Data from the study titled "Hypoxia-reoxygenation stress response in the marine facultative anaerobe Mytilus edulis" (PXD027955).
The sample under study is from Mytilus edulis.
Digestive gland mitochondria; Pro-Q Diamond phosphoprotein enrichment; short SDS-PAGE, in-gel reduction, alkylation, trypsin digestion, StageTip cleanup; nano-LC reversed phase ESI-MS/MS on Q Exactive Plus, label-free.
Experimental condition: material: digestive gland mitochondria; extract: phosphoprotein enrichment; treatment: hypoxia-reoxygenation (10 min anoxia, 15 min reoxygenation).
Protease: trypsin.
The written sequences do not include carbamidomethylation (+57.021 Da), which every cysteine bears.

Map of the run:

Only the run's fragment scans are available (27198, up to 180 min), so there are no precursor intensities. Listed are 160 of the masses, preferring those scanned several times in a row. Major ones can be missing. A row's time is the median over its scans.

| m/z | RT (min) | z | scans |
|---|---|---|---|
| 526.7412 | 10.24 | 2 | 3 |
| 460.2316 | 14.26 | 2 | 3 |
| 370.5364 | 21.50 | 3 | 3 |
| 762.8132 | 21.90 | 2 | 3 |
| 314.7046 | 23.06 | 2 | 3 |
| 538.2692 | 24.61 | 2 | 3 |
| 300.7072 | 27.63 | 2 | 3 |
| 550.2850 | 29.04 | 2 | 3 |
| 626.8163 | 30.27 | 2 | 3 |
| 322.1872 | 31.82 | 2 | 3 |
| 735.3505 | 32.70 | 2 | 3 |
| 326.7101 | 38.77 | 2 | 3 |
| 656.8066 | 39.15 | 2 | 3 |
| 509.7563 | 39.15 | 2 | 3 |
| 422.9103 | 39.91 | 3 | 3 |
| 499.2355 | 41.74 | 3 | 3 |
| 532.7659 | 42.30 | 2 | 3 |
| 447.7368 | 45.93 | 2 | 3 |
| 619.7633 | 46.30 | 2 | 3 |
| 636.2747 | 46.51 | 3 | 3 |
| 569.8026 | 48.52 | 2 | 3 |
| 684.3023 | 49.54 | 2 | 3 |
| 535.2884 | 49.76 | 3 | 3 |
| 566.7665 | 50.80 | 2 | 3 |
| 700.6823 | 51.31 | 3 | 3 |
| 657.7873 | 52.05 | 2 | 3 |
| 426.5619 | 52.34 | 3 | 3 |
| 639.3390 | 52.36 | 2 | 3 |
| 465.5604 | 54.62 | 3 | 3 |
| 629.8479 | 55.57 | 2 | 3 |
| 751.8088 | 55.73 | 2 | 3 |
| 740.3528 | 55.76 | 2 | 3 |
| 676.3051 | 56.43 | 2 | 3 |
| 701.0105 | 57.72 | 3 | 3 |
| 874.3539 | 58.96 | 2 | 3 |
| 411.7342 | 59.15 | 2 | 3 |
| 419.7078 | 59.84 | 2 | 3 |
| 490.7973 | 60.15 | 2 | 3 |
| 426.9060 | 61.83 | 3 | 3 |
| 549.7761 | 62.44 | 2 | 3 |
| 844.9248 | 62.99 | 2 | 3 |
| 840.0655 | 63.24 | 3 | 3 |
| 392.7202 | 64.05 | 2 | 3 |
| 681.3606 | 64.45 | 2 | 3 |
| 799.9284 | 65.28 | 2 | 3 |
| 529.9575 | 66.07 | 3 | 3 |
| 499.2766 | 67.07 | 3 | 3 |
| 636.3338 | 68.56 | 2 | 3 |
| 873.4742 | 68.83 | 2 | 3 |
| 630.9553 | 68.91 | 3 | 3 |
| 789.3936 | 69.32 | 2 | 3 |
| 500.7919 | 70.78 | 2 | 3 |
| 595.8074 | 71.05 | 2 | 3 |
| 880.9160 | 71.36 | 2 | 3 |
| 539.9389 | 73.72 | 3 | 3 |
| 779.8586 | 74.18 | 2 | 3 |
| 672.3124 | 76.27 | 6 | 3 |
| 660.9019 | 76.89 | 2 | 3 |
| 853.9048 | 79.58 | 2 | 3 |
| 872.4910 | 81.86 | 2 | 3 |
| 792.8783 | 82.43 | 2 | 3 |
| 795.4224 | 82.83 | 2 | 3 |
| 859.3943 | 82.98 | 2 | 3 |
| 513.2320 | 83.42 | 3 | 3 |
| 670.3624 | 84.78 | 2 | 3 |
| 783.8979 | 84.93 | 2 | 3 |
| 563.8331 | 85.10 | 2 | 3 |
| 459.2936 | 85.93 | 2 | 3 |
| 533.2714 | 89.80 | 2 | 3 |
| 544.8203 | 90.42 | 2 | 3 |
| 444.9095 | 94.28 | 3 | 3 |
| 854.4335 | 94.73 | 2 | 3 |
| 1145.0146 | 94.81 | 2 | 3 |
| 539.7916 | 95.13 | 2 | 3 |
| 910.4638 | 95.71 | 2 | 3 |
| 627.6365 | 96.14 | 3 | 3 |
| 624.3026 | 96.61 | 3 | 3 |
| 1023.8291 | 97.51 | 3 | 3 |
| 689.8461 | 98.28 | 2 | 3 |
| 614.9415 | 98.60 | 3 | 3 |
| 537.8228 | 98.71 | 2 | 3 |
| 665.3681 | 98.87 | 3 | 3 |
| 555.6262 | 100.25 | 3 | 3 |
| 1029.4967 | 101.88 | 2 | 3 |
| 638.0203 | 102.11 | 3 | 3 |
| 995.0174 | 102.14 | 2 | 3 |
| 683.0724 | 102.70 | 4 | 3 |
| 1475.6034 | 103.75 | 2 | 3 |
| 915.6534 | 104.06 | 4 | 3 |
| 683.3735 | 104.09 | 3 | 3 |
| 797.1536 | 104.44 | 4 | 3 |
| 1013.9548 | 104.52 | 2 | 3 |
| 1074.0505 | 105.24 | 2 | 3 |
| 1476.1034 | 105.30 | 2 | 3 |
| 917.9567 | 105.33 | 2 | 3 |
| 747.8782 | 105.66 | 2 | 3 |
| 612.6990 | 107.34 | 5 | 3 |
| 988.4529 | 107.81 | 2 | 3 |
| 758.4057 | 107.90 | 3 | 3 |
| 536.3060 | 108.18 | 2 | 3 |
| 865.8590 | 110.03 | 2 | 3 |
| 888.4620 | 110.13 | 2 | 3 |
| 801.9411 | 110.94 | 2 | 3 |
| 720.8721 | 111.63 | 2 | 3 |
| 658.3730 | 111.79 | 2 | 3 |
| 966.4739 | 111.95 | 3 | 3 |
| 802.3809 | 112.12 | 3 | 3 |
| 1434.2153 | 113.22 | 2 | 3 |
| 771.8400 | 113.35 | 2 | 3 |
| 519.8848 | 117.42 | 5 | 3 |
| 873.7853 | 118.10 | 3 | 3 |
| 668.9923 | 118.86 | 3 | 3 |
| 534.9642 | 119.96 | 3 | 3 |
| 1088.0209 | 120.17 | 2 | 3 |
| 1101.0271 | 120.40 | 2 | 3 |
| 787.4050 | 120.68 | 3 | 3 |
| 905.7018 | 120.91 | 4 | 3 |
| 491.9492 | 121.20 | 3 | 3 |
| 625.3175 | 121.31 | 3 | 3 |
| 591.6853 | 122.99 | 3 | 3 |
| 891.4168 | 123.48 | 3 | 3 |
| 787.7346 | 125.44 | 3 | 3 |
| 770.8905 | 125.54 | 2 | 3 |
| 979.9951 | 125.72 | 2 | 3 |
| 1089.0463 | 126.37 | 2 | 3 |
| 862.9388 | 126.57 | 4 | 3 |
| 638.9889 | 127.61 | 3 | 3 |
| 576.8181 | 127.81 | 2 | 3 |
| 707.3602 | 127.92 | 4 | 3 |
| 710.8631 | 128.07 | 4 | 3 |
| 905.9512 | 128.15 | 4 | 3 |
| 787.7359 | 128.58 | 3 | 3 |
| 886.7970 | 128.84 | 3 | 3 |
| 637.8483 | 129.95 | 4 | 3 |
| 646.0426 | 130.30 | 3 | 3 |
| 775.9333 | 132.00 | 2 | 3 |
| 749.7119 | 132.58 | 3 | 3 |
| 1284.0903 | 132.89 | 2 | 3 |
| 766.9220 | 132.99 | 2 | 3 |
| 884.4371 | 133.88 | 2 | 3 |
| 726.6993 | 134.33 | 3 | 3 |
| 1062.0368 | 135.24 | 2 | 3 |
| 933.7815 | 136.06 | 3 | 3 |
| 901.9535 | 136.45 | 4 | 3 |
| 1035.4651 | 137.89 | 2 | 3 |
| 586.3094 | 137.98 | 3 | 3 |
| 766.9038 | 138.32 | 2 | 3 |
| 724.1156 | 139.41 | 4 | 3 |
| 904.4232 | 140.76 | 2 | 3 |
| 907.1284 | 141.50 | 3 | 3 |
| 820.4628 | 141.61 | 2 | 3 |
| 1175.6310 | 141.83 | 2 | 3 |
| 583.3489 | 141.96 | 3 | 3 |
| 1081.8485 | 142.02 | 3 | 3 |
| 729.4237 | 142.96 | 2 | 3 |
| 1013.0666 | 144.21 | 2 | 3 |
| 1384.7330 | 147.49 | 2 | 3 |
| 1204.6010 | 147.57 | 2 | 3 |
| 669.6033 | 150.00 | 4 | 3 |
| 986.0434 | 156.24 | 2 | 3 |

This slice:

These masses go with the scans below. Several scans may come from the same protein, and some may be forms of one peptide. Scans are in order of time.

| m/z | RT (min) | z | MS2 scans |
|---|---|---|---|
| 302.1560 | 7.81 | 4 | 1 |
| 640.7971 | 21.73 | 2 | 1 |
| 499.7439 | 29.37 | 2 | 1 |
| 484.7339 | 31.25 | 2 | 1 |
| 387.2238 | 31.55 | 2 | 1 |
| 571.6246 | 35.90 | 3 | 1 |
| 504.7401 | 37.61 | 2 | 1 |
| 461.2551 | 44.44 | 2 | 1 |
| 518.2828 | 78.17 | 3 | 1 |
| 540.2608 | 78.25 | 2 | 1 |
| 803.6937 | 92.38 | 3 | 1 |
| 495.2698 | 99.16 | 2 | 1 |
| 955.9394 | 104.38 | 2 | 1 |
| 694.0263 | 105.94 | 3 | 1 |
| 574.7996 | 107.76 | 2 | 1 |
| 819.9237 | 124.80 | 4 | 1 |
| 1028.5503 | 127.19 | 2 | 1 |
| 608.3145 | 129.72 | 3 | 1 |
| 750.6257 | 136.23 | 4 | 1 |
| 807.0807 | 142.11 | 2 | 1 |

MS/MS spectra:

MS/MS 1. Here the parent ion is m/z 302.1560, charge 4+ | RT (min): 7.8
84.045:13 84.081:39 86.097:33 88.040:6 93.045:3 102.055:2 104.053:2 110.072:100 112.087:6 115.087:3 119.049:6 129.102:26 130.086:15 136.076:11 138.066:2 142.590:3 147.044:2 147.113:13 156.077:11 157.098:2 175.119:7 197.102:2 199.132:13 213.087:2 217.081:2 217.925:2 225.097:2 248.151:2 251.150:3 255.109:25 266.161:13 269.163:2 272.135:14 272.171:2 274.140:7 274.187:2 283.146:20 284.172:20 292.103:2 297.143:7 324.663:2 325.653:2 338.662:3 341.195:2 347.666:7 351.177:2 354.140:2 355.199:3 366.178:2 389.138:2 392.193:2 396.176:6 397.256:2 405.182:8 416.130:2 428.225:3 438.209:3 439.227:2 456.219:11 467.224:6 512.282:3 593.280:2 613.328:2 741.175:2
Likeliest peptide: DRPSHTDIHK - 99%
What each peak is: imm. K-NH3 at 84.081, imm. L/I at 86.097, a1 at 88.040, imm. H at 110.072, imm. R-NH3 at 112.087, y1-H2O at 129.102, y1-NH3 at 130.086, y2 2+ at 142.590, y1 at 147.113, internal-SH-CO at 197.102, y3 2+ at 199.132, internal-TD at 217.081, internal-SH at 225.097, internal-IH at 251.150, b2-NH3 at 255.109, y2-H2O at 266.161, b2 at 272.135, y2 at 284.172, b5 2+ at 297.143, b6-H2O 2+ at 338.662, a3 at 341.195, b6 2+ at 347.666, b3-H2O at 351.177, internal-HTD at 354.140, internal-DIH at 366.178, b7-H2O 2+ at 396.176, y3 at 397.256, b7 2+ at 405.182, a4 at 428.225, b4-H2O at 438.209, b4 at 456.219, internal-HTDI at 467.224, y4 at 512.282, b5 at 593.280, y5 at 613.328

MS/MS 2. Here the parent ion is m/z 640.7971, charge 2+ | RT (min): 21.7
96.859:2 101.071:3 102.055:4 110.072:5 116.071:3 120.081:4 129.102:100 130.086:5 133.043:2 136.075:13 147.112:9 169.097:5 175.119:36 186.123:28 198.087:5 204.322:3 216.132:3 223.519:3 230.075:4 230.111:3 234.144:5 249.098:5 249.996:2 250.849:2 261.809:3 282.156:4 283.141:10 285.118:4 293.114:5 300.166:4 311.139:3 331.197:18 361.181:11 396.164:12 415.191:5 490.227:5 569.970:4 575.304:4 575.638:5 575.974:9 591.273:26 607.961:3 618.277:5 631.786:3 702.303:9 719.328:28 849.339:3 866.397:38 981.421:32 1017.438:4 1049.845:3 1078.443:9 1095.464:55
Likeliest peptide: GKNDFQTEADR - 99%
What each peak is: imm. Q at 101.071, imm. E at 102.055, imm. F at 120.081, b2-NH3 at 169.097, y1 at 175.119, b2 at 186.123, internal-ND at 230.075, internal-QT at 230.111, b3-H2O at 282.156, b3-NH3 at 283.141, b3 at 300.166, y3 at 361.181, b4 at 415.191, y4 at 490.227, y5 at 591.273, precursor-H2O 2+ at 631.786, y6-NH3 at 702.303, y6 at 719.328, y7 at 866.397, y8 at 981.421, y9-NH3 at 1078.443, y9 at 1095.464

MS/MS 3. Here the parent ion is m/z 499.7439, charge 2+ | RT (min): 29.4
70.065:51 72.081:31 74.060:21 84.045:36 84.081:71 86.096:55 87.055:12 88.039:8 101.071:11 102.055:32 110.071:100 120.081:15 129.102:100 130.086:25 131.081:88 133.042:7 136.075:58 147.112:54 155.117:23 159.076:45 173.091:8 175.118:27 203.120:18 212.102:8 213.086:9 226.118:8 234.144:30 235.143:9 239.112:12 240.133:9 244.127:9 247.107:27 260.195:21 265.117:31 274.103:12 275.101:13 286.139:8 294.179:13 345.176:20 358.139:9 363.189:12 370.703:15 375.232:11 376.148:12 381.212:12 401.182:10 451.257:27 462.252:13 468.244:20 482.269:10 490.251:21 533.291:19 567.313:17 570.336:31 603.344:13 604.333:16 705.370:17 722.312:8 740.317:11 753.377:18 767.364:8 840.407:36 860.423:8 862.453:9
Likeliest peptide: SASGEVSSFK - 99%
What each peak is: imm. V at 72.081, imm. E-H2O at 84.045, imm. K-NH3 at 84.081, imm. E at 102.055, imm. F at 120.081, y1-H2O at 129.102, y1-NH3 at 130.086, a2 at 131.081, y1 at 147.112, b2 at 159.076, internal-SGE at 274.103, internal-GEV at 286.139, y2 at 294.179, y3 at 381.212, y4 at 468.244, y5 at 567.313, y7 at 753.377, y8 at 840.407

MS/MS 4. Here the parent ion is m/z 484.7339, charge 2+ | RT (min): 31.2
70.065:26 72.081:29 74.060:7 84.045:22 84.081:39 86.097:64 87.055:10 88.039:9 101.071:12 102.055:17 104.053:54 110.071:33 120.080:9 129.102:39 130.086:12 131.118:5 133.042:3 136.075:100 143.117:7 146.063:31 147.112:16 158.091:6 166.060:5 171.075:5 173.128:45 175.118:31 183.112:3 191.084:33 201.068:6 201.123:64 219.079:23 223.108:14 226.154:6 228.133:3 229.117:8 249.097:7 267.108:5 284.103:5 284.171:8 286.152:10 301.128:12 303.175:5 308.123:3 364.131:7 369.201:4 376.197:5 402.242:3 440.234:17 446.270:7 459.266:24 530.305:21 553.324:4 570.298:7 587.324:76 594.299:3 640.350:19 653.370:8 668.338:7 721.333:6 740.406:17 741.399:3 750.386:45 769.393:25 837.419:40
Likeliest peptide: MSYGAGVQR - 99%
What each peak is: imm. V at 72.081, imm. Q-NH3 at 84.045, imm. Q at 101.071, imm. M at 104.053, imm. Y at 136.075, y1-NH3 at 158.091, y1 at 175.118, a2 at 191.084, b2-H2O at 201.068, b2 at 219.079, internal-VQ at 228.133, y2-NH3 at 286.152, y2 at 303.175, internal-SYG at 308.123, b3-H2O at 364.131, y3 at 402.242, y4 at 459.266, y5 at 530.305, y6-NH3 at 570.298, y6 at 587.324, y7 at 750.386, y8 at 837.419

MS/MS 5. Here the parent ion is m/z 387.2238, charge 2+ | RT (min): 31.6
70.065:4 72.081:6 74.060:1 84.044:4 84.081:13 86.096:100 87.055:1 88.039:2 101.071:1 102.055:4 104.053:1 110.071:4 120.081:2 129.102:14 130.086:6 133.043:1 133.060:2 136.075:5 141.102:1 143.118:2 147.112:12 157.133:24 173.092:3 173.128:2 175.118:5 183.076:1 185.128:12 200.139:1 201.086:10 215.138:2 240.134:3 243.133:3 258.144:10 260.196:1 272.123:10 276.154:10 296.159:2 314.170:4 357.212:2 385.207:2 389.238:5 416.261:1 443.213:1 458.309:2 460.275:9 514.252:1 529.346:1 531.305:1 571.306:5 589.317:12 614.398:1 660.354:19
Likeliest peptide: LAEALEK - 90%
What each peak is: imm. E-H2O at 84.044, imm. K-NH3 at 84.081, imm. L/I at 86.096, imm. E at 102.055, y1-H2O at 129.102, y1-NH3 at 130.086, y1 at 147.112, a2 at 157.133, internal-AE-CO at 173.092, internal-AE-H2O at 183.076, b2 at 185.128, internal-AE at 201.086, internal-LE-CO at 215.138, internal-LE at 243.133, y2-H2O at 258.144, internal-AEA at 272.123, y2 at 276.154, b3-H2O at 296.159, b3 at 314.170, a4 at 357.212, b4 at 385.207, y3 at 389.238, internal-EALE at 443.213, y4 at 460.275, y5-H2O at 571.306, y5 at 589.317, y6 at 660.354

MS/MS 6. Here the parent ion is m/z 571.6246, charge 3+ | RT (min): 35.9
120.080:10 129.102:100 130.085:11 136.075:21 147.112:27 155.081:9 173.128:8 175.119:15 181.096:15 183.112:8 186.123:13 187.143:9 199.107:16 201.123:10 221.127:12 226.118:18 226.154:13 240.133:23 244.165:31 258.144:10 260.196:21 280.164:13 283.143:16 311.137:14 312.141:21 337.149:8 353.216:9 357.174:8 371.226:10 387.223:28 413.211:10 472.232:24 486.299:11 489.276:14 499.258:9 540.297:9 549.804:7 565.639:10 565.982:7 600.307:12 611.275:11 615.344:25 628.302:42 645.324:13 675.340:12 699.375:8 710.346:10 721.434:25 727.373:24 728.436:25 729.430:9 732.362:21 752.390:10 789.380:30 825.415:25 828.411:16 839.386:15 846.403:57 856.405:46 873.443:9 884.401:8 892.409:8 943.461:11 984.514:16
Likeliest peptide: EKISPTGGPGGGGENLSR - 99%
What each peak is: y1 at 175.119, b2-H2O at 240.133, b2 at 258.144, b3-H2O at 353.216, internal-ENL at 357.174, b3 at 371.226, y10 2+ at 472.232, y4 at 489.276, y5-H2O at 600.307, y14 2+ at 628.302, y6 at 675.340, y7 at 732.362, b8-H2O at 752.390, y8 at 789.380, y9 at 846.403, y10 at 943.461
Apparently also in the isolation window: QVRDEVEKIENKPK, charge 3, m/z 571.31; its peaks: y1 at 147.112, y2 at 244.165, y4 at 486.299, b4 at 499.258, y5 at 615.344, b6 at 727.373, b8 at 984.514

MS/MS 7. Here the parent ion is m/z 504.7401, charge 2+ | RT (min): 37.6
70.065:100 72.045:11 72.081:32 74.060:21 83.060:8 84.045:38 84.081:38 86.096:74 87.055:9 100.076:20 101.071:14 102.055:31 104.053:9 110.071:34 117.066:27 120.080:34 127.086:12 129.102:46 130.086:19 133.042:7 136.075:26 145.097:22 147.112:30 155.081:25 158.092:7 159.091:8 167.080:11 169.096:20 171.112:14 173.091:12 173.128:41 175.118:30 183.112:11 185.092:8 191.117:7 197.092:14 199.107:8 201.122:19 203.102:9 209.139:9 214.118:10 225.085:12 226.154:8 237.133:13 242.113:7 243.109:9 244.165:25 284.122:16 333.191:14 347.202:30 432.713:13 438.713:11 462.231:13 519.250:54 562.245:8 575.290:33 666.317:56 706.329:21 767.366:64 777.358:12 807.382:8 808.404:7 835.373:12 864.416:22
Likeliest peptide: ATEMGGQWK as its M+1 isotope - 90%
What each peak is: imm. T at 74.060, imm. E-H2O at 84.045, imm. K-NH3 at 84.081, imm. Q at 101.071, imm. E at 102.055, imm. M at 104.053, y1-H2O at 129.102, y1-NH3 at 130.086, a2 at 145.097, y1 at 147.112, b2-H2O at 155.081, imm. W at 159.091, b2 at 173.091, b3-H2O at 284.122, y2 at 333.191, y5 at 575.290, y6 at 706.329, y7 at 835.373

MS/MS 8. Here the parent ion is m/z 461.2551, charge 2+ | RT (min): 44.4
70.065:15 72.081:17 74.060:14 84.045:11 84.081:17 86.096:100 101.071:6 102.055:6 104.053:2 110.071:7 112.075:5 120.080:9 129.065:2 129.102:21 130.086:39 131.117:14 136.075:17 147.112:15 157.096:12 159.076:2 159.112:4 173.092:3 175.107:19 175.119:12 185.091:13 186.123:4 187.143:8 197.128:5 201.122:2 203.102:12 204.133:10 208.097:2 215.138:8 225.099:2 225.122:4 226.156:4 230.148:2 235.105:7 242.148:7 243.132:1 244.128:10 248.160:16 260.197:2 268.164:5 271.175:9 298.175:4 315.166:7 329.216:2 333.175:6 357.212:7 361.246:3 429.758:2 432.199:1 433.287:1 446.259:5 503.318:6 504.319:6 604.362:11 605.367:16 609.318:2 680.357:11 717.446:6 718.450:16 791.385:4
Likeliest peptide: LQAYLEGK - 99%
What each peak is: imm. E-H2O at 84.045, imm. K-NH3 at 84.081, imm. L/I at 86.096, imm. Q at 101.071, imm. E at 102.055, y1-H2O at 129.102, y1-NH3 at 130.086, imm. Y at 136.075, y1 at 147.112, y2-H2O at 186.123, y2 at 204.133, b2-NH3 at 225.122, b2 at 242.148, y3-H2O at 315.166, y3 at 333.175, y4 at 446.259, y5 at 609.318, y6 at 680.357, y7-NH3 at 791.385

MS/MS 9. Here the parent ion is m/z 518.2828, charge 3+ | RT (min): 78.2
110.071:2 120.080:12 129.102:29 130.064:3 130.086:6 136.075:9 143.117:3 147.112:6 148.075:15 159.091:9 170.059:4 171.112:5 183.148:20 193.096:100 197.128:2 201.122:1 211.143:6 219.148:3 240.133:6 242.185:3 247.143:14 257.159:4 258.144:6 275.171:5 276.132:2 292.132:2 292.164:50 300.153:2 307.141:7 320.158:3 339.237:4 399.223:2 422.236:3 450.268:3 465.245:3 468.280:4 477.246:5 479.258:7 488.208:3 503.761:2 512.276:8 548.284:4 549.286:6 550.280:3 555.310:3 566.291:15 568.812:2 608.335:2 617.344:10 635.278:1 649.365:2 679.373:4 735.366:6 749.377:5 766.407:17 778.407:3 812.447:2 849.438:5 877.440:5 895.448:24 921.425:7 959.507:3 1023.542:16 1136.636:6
Likeliest peptide: none found

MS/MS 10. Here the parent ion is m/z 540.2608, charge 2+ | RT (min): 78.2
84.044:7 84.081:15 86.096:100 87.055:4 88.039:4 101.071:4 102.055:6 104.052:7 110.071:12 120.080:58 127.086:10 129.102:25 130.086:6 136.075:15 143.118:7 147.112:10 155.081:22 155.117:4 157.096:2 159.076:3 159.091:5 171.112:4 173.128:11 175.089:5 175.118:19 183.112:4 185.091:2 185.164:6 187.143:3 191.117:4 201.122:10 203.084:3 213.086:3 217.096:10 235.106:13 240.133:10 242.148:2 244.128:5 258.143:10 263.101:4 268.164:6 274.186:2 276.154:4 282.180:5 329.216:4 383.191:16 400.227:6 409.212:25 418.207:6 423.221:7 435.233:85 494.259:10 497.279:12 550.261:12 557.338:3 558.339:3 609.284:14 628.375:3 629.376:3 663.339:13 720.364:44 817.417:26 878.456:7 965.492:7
Likeliest peptide: FDPGLDPYR - 99%
What each peak is: imm. L/I at 86.096, imm. D at 88.039, imm. F at 120.080, internal-PG-CO at 127.086, imm. Y at 136.075, internal-GL-CO at 143.118, internal-PG at 155.081, internal-GL at 171.112, y1 at 175.118, internal-DP-CO at 185.091, internal-DP at 213.086, a2 at 235.106, b2 at 263.101, internal-PGL at 268.164, internal-DPGL at 383.191, y7 2+ at 409.212, y3-NH3 at 418.207, y3 at 435.233, y4 at 550.261, y5 at 663.339, y6 at 720.364, y7 at 817.417

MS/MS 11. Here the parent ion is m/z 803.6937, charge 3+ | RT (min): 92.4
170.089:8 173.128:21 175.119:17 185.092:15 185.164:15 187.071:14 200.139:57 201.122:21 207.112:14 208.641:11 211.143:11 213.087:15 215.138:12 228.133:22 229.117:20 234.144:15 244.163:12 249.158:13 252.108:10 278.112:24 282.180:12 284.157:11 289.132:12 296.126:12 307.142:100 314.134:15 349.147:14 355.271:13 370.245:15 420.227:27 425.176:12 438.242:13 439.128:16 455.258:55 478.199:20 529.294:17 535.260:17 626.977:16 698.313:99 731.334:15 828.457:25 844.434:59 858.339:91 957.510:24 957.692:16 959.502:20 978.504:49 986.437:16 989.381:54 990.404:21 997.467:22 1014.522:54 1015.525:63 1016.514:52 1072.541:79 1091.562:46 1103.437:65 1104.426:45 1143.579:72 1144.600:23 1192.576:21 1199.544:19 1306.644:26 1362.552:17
Likeliest peptide: KIIEGESSLDAYNMCYDLCK - 99%
What each peak is: internal-SL-CO at 173.128, internal-EG at 187.071, internal-SL at 201.122, internal-LD at 229.117, b4-NH3 2+ at 234.144, internal-YN at 278.112, y2-H2O at 289.132, y2 at 307.142, internal-AYN at 349.147, b3 at 355.271, y3 at 420.227, internal-CYD at 439.128, y4 at 535.260, y5 at 698.313, b8 at 844.434, y6 at 858.339, b9 at 957.510, b17-H2O 2+ at 986.437, y7 at 989.381, b10 at 1072.541, y8 at 1103.437, b11 at 1143.579, b12 at 1306.644

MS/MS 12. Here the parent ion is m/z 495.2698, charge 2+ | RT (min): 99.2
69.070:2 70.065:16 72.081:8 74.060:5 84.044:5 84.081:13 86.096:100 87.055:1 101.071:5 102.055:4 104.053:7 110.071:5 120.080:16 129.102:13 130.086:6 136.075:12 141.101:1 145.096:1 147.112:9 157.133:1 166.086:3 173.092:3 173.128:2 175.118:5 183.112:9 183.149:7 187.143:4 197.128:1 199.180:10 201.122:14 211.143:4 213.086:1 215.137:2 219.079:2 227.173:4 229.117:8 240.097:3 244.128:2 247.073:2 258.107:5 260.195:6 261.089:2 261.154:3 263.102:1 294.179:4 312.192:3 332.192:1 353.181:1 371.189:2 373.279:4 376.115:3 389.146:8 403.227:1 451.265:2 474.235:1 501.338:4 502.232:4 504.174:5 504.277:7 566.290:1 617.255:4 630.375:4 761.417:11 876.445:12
Likeliest peptide: LDMEQLLK - 95%
What each peak is: imm. E-H2O at 84.044, imm. K-NH3 at 84.081, imm. L/I at 86.096, imm. Q at 101.071, imm. E at 102.055, imm. M at 104.053, y1-H2O at 129.102, y1-NH3 at 130.086, y1 at 147.112, internal-LL-CO at 199.180, a2 at 201.122, internal-DM-CO at 219.079, internal-LL at 227.173, b2 at 229.117, internal-EQ-H2O at 240.097, internal-DM at 247.073, internal-EQ at 258.107, y2 at 260.195, internal-ME at 261.089, internal-EQL-H2O at 353.181, internal-EQL at 371.189, y3 at 373.279, internal-DME at 376.115, internal-MEQ at 389.146, y4 at 501.338, internal-MEQL at 502.232, internal-DMEQ at 504.174, b5 at 617.255, y5 at 630.375, y6 at 761.417, y7 at 876.445

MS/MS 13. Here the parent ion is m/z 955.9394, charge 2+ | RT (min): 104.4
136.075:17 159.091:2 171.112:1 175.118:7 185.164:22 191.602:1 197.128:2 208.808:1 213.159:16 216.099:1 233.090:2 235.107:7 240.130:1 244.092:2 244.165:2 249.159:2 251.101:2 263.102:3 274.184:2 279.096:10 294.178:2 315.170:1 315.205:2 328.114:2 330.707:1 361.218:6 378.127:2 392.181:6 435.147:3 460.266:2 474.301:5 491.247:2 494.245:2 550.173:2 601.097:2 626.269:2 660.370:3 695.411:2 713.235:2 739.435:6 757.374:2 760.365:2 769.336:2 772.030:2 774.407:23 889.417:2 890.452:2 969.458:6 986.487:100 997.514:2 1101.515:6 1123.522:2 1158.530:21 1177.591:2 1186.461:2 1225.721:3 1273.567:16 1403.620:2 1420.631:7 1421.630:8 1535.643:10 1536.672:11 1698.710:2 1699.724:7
Likeliest peptide: VLYDFDGDPDNGELSVR - 99%
What each peak is: imm. Y at 136.075, y1 at 175.118, a2 at 185.164, b2 at 213.159, internal-DF-CO at 235.107, internal-YD-CO at 251.101, internal-DF at 263.102, y2 at 274.184, internal-YD at 279.096, internal-DPD at 328.114, y3 at 361.218, internal-DFD at 378.127, internal-LYD at 392.181, internal-DFDG at 435.147, y4 at 474.301, b4 at 491.247, y6 at 660.370, y7-NH3 at 757.374, y7 at 774.407, y9-NH3 at 969.458, y9 at 986.487, y10 at 1101.515, y11 at 1158.530, y12 at 1273.567, y13-NH3 at 1403.620, y13 at 1420.631, y13 13C at 1421.630, y14 at 1535.643, y15 at 1698.710

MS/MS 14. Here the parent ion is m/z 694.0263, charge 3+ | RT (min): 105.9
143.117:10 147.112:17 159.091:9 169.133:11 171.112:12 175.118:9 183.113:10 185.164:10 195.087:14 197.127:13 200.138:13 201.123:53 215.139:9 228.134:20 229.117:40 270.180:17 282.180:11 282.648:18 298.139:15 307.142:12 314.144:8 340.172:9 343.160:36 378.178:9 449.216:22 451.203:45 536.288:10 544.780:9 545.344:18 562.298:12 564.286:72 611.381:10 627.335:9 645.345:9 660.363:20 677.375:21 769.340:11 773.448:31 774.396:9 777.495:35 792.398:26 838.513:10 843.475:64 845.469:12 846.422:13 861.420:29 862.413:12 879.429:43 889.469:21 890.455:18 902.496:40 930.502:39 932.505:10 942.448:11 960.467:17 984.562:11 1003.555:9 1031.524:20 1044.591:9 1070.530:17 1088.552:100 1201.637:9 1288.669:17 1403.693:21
Likeliest peptide: HGQQLIDSLGEEIDRIEK - 99%
What each peak is: internal-LG-CO at 143.117, y1 at 147.112, internal-LG at 171.112, internal-SL-H2O at 183.113, b2 at 195.087, internal-SL at 201.123, b5 2+ at 282.648, internal-GQQ at 314.144, b4 at 451.203, a5 at 536.288, y9 2+ at 544.780, y4 at 545.344, b5 at 564.286, y5 at 660.363, b6 at 677.375, y6 at 773.448, b7 at 792.398, b15 2+ at 846.422, b8-H2O at 861.420, b8-NH3 at 862.413, b8 at 879.429, y7 at 902.496, y8 at 1031.524, y9-H2O at 1070.530, y9 at 1088.552, y10 at 1201.637, y11 at 1288.669, y12 at 1403.693
Apparently also in the isolation window: DLNLSPALIAACK, charge 2, m/z 693.38; its peaks: b2 at 229.117, y2 at 307.142, b3 at 343.160, y3 at 378.178, y4 at 449.216, y5 at 562.298, y8 at 843.475, y9 at 930.502

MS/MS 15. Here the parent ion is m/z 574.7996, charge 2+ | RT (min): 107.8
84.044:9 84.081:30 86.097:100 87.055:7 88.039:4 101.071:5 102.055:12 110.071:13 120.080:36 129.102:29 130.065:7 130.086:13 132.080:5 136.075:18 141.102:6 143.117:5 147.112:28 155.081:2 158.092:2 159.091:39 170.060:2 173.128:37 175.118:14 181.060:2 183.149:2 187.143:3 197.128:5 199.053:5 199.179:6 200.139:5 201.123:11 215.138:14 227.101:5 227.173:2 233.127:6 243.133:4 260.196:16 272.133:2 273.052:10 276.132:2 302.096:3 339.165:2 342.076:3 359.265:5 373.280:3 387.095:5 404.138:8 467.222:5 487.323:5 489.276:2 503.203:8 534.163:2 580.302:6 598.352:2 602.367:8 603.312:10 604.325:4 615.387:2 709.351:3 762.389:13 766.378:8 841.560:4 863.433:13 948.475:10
Likeliest peptide: SLWCGWVIK - 99%
What each peak is: imm. K-NH3 at 84.081, imm. L/I at 86.097, y1-H2O at 129.102, y1-NH3 at 130.086, y1 at 147.112, imm. W at 159.091, a2 at 173.128, b2 at 201.123, y2 at 260.196, y3 at 359.265, internal-WCG at 404.138, internal-CGWV at 503.203, y5 at 602.367, y6 at 762.389, y7 at 948.475

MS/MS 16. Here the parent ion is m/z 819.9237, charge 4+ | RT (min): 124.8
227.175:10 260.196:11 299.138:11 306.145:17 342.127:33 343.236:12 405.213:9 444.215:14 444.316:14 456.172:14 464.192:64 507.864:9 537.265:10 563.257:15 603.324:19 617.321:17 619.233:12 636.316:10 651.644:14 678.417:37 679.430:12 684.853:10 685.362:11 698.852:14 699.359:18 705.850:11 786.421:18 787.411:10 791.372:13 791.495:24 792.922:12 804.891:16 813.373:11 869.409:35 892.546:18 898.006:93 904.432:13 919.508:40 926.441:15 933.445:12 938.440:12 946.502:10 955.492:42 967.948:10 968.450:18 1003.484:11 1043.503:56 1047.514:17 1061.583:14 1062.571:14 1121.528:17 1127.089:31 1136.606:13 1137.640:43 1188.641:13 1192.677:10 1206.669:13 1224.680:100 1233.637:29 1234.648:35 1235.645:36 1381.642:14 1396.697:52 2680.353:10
Likeliest peptide: YYHVKPGQFIYPDENTVSGSTTLFSALLK as its M+1 isotope - 98%
What each peak is: internal-LL at 227.175, y2 at 260.196, a2 at 299.138, internal-FSA at 306.145, internal-PDE at 342.127, y4 at 444.316, internal-PDEN at 456.172, b3 at 464.192, b4 at 563.257, b10 2+ at 617.321, b16 3+ at 651.644, y6 at 678.417, b11 2+ at 698.852, b11 2+ 13C at 699.359, y7 at 791.495, b13 2+ at 804.891, b14 2+ at 869.409, y8 at 892.546, b15 2+ at 926.441, b16-H2O 2+ at 967.948, b26 3+ at 968.450, y11 at 1137.640, y12-H2O at 1206.669, y12 at 1224.680, b10 at 1233.637, b10 13C at 1234.648, b10 13C2 at 1235.645, b11 at 1396.697

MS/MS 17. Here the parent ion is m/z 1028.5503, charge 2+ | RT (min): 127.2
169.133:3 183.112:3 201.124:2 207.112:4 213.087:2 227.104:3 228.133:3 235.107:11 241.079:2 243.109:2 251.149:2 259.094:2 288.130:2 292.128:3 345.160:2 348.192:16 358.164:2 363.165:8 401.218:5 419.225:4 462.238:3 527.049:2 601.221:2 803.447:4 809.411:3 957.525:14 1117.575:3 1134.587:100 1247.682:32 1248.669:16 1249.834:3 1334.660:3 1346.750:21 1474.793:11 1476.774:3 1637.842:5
Likeliest peptide: SFIAYQVIPSFSNIQVSR - 90%
What each peak is: a2 at 207.112, internal-QV at 228.133, b2 at 235.107, internal-YQ at 292.128, b3 at 348.192, internal-AYQ at 363.165, b4-H2O at 401.218, b4 at 419.225, y7 at 803.447, b7 at 809.411, y10-NH3 at 1117.575, y10 at 1134.587, y11 at 1247.682, y12 at 1346.750, y13 at 1474.793, y14 at 1637.842

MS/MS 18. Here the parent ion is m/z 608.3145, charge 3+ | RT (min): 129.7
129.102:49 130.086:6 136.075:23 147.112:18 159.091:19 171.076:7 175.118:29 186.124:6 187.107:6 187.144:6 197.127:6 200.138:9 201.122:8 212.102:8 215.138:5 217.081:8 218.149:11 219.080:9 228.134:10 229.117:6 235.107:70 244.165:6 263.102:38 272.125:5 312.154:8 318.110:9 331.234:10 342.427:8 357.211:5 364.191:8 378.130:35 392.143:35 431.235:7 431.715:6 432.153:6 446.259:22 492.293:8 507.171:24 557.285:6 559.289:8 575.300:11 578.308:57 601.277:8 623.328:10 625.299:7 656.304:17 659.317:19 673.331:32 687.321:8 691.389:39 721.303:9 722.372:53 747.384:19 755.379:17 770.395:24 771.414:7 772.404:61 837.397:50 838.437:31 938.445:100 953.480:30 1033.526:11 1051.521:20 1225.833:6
Likeliest peptide: IKDMANVLTDFEDLAK - 99%
What each peak is: y1-H2O at 129.102, y1-NH3 at 130.086, y1 at 147.112, y2-H2O at 200.138, y2-NH3 at 201.122, y2 at 218.149, internal-DMA at 318.110, y3 at 331.234, b3 at 357.211, internal-DFE at 392.143, internal-DMAN at 432.153, y4 at 446.259, internal-DFED at 507.171, y5-H2O at 557.285, b5 at 559.289, y5 at 575.300, b6-NH3 at 656.304, b6 at 673.331, y6 at 722.372, b7-NH3 at 755.379, b7 at 772.404, y7 at 837.397, y8 at 938.445, y9-H2O at 1033.526, y9 at 1051.521

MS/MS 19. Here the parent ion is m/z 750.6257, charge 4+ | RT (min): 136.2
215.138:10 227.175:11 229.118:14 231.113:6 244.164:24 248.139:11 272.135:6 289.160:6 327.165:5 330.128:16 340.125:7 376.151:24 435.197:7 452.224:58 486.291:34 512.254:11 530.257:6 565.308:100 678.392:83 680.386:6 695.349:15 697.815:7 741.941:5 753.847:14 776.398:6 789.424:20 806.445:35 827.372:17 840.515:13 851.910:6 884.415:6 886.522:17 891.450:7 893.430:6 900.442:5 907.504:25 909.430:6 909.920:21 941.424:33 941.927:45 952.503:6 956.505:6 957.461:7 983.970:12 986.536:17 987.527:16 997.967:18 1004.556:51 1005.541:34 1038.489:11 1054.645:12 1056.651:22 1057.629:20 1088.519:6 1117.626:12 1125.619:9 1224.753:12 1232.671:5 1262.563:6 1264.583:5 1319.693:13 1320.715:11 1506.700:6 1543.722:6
Likeliest peptide: DLM[Oxidation]LMSHLQDTIQHSDIPTQILYNR as its M+1 isotope - 90% / DLMLM[Oxidation]SHLQDTIQHSDIPTQILYNR as its M+1 isotope - 10%
What each peak is (top candidate): internal-TI at 215.138, internal-IL at 227.175, b2 at 229.118, y2-NH3 at 272.135, y2 at 289.160, internal-PTQ at 327.165, internal-HSD at 340.125, b3 at 376.151, y3-NH3 at 435.197, y3 at 452.224, y4 at 565.308, y5 at 678.392, y6-NH3 at 789.424, y6 at 806.445, y15-NH3 2+ at 891.450, y7 at 907.504, b16 2+ at 941.424, b16 2+ 13C at 941.927, b8 at 957.461, y8-H2O at 986.536, y8-NH3 at 987.527, b17 2+ at 997.967, y8 at 1004.556, b19-NH3 2+ at 1088.519, y9 at 1117.626, y10 at 1232.671, y11 at 1319.693

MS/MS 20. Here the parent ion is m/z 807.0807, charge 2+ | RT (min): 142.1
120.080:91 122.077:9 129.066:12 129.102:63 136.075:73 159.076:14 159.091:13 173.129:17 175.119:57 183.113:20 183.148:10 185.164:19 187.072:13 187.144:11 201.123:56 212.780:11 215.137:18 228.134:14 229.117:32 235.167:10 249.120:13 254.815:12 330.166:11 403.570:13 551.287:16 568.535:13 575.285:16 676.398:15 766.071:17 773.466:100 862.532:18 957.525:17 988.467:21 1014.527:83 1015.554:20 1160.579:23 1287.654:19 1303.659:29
Likeliest peptide: unidentified

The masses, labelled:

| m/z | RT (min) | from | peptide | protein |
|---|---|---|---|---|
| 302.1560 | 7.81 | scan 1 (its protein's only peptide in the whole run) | DRPSHTDIHK | SH3KBP1 (A0A8S3R1A4) (rests on one peptide) |
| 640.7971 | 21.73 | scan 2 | GKNDFQTEADR | 3'(2'),5'-bisphosphate nucleotidase 1 (A0A8S3TD23) |
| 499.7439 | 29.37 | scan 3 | SASGEVSSFK | Disco-interacting protein 2 homolog B,Disco-interacting protein 2 homolog C,Disco-interacting protein 2 homolog A,Disco-interacting protein 2,Disco-interacting protein 2 homolog B-A (A0A8S3RZ38) |
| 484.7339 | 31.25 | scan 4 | MSYGAGVQR | 3'(2'),5'-bisphosphate nucleotidase 1 (A0A8S3TD23) |
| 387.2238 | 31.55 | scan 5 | LAEALEK | SNX5_6_32 (A0A8S3TJB8) |
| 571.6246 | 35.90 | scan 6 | EKISPTGGPGGGGENLSR | Sorting nexin (A0A8S3UJS3) |
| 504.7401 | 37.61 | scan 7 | ATEMGGQWK as its M+1 isotope | SLC30A9 (A0A8S3SGS2) |
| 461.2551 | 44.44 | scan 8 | LQAYLEGK | Eukaryotic translation initiation factor 3 subunit C (A0A8S3UG68) |
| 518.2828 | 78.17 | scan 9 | unknown | - |
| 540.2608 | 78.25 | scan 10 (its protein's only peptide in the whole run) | FDPGLDPYR | Uncharacterized protein (A0A8S3QJ12) (rests on one peptide) |
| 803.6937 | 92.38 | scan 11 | KIIEGESSLDAYNMCYDLCK | PrlC (A0A8S3SVN8) |
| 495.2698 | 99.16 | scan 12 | LDMEQLLK | SLC30A9 (A0A8S3SGS2) |
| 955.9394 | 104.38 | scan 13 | VLYDFDGDPDNGELSVR | Sorting nexin (A0A8S3UJS3) |
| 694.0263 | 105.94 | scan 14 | HGQQLIDSLGEEIDRIEK | SLC30A9 (A0A8S3SGS2) |
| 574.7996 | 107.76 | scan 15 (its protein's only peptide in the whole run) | SLWCGWVIK | NAPEPLD (A0A8S3U3L8) (rests on one peptide) |
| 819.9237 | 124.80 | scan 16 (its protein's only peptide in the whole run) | YYHVKPGQFIYPDENTVSGSTTLFSALLK as its M+1 isotope | XRCC6 (A0A8S3TRY4) (rests on one peptide) |
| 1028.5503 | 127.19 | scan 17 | SFIAYQVIPSFSNIQVSR | Sorting nexin (A0A8S3UJS3) |
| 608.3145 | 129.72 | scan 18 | IKDMANVLTDFEDLAK | Eukaryotic translation initiation factor 3 subunit C (A0A8S3UG68) |
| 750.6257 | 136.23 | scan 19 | DLM[Oxidation]LMSHLQDTIQHSDIPTQILYNR as its M+1 isotope (site uncertain) | Eukaryotic translation initiation factor 3 subunit C (A0A8S3UG68) |
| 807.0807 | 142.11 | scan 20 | unknown | - |

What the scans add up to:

- Scans 2 and 4: 2 peptides of 3'(2'),5'-bisphosphate nucleotidase 1 (MEDL_40143, A0A8S3TD23). These scans cover residues 41-51 and 270-278 of its 365 residues.
- Scans 6, 13 and 17: 3 peptides of Sorting nexin (MEDL_56230, A0A8S3UJS3). These scans cover residues 10-26, 164-181 and 253-270 of its 579 residues.
- Scans 7, 12 and 14: 3 peptides of SLC30A9 (MEDL_33499, A0A8S3SGS2). These scans cover residues 504-512, 532-539 and 557-574 of its 591 residues.
- Scans 8, 18 and 19: 3 peptides of Eukaryotic translation initiation factor 3 subunit C (MEDL_54866, A0A8S3UG68). These scans cover residues 66-81, 461-468 and 546-570 of its 914 residues.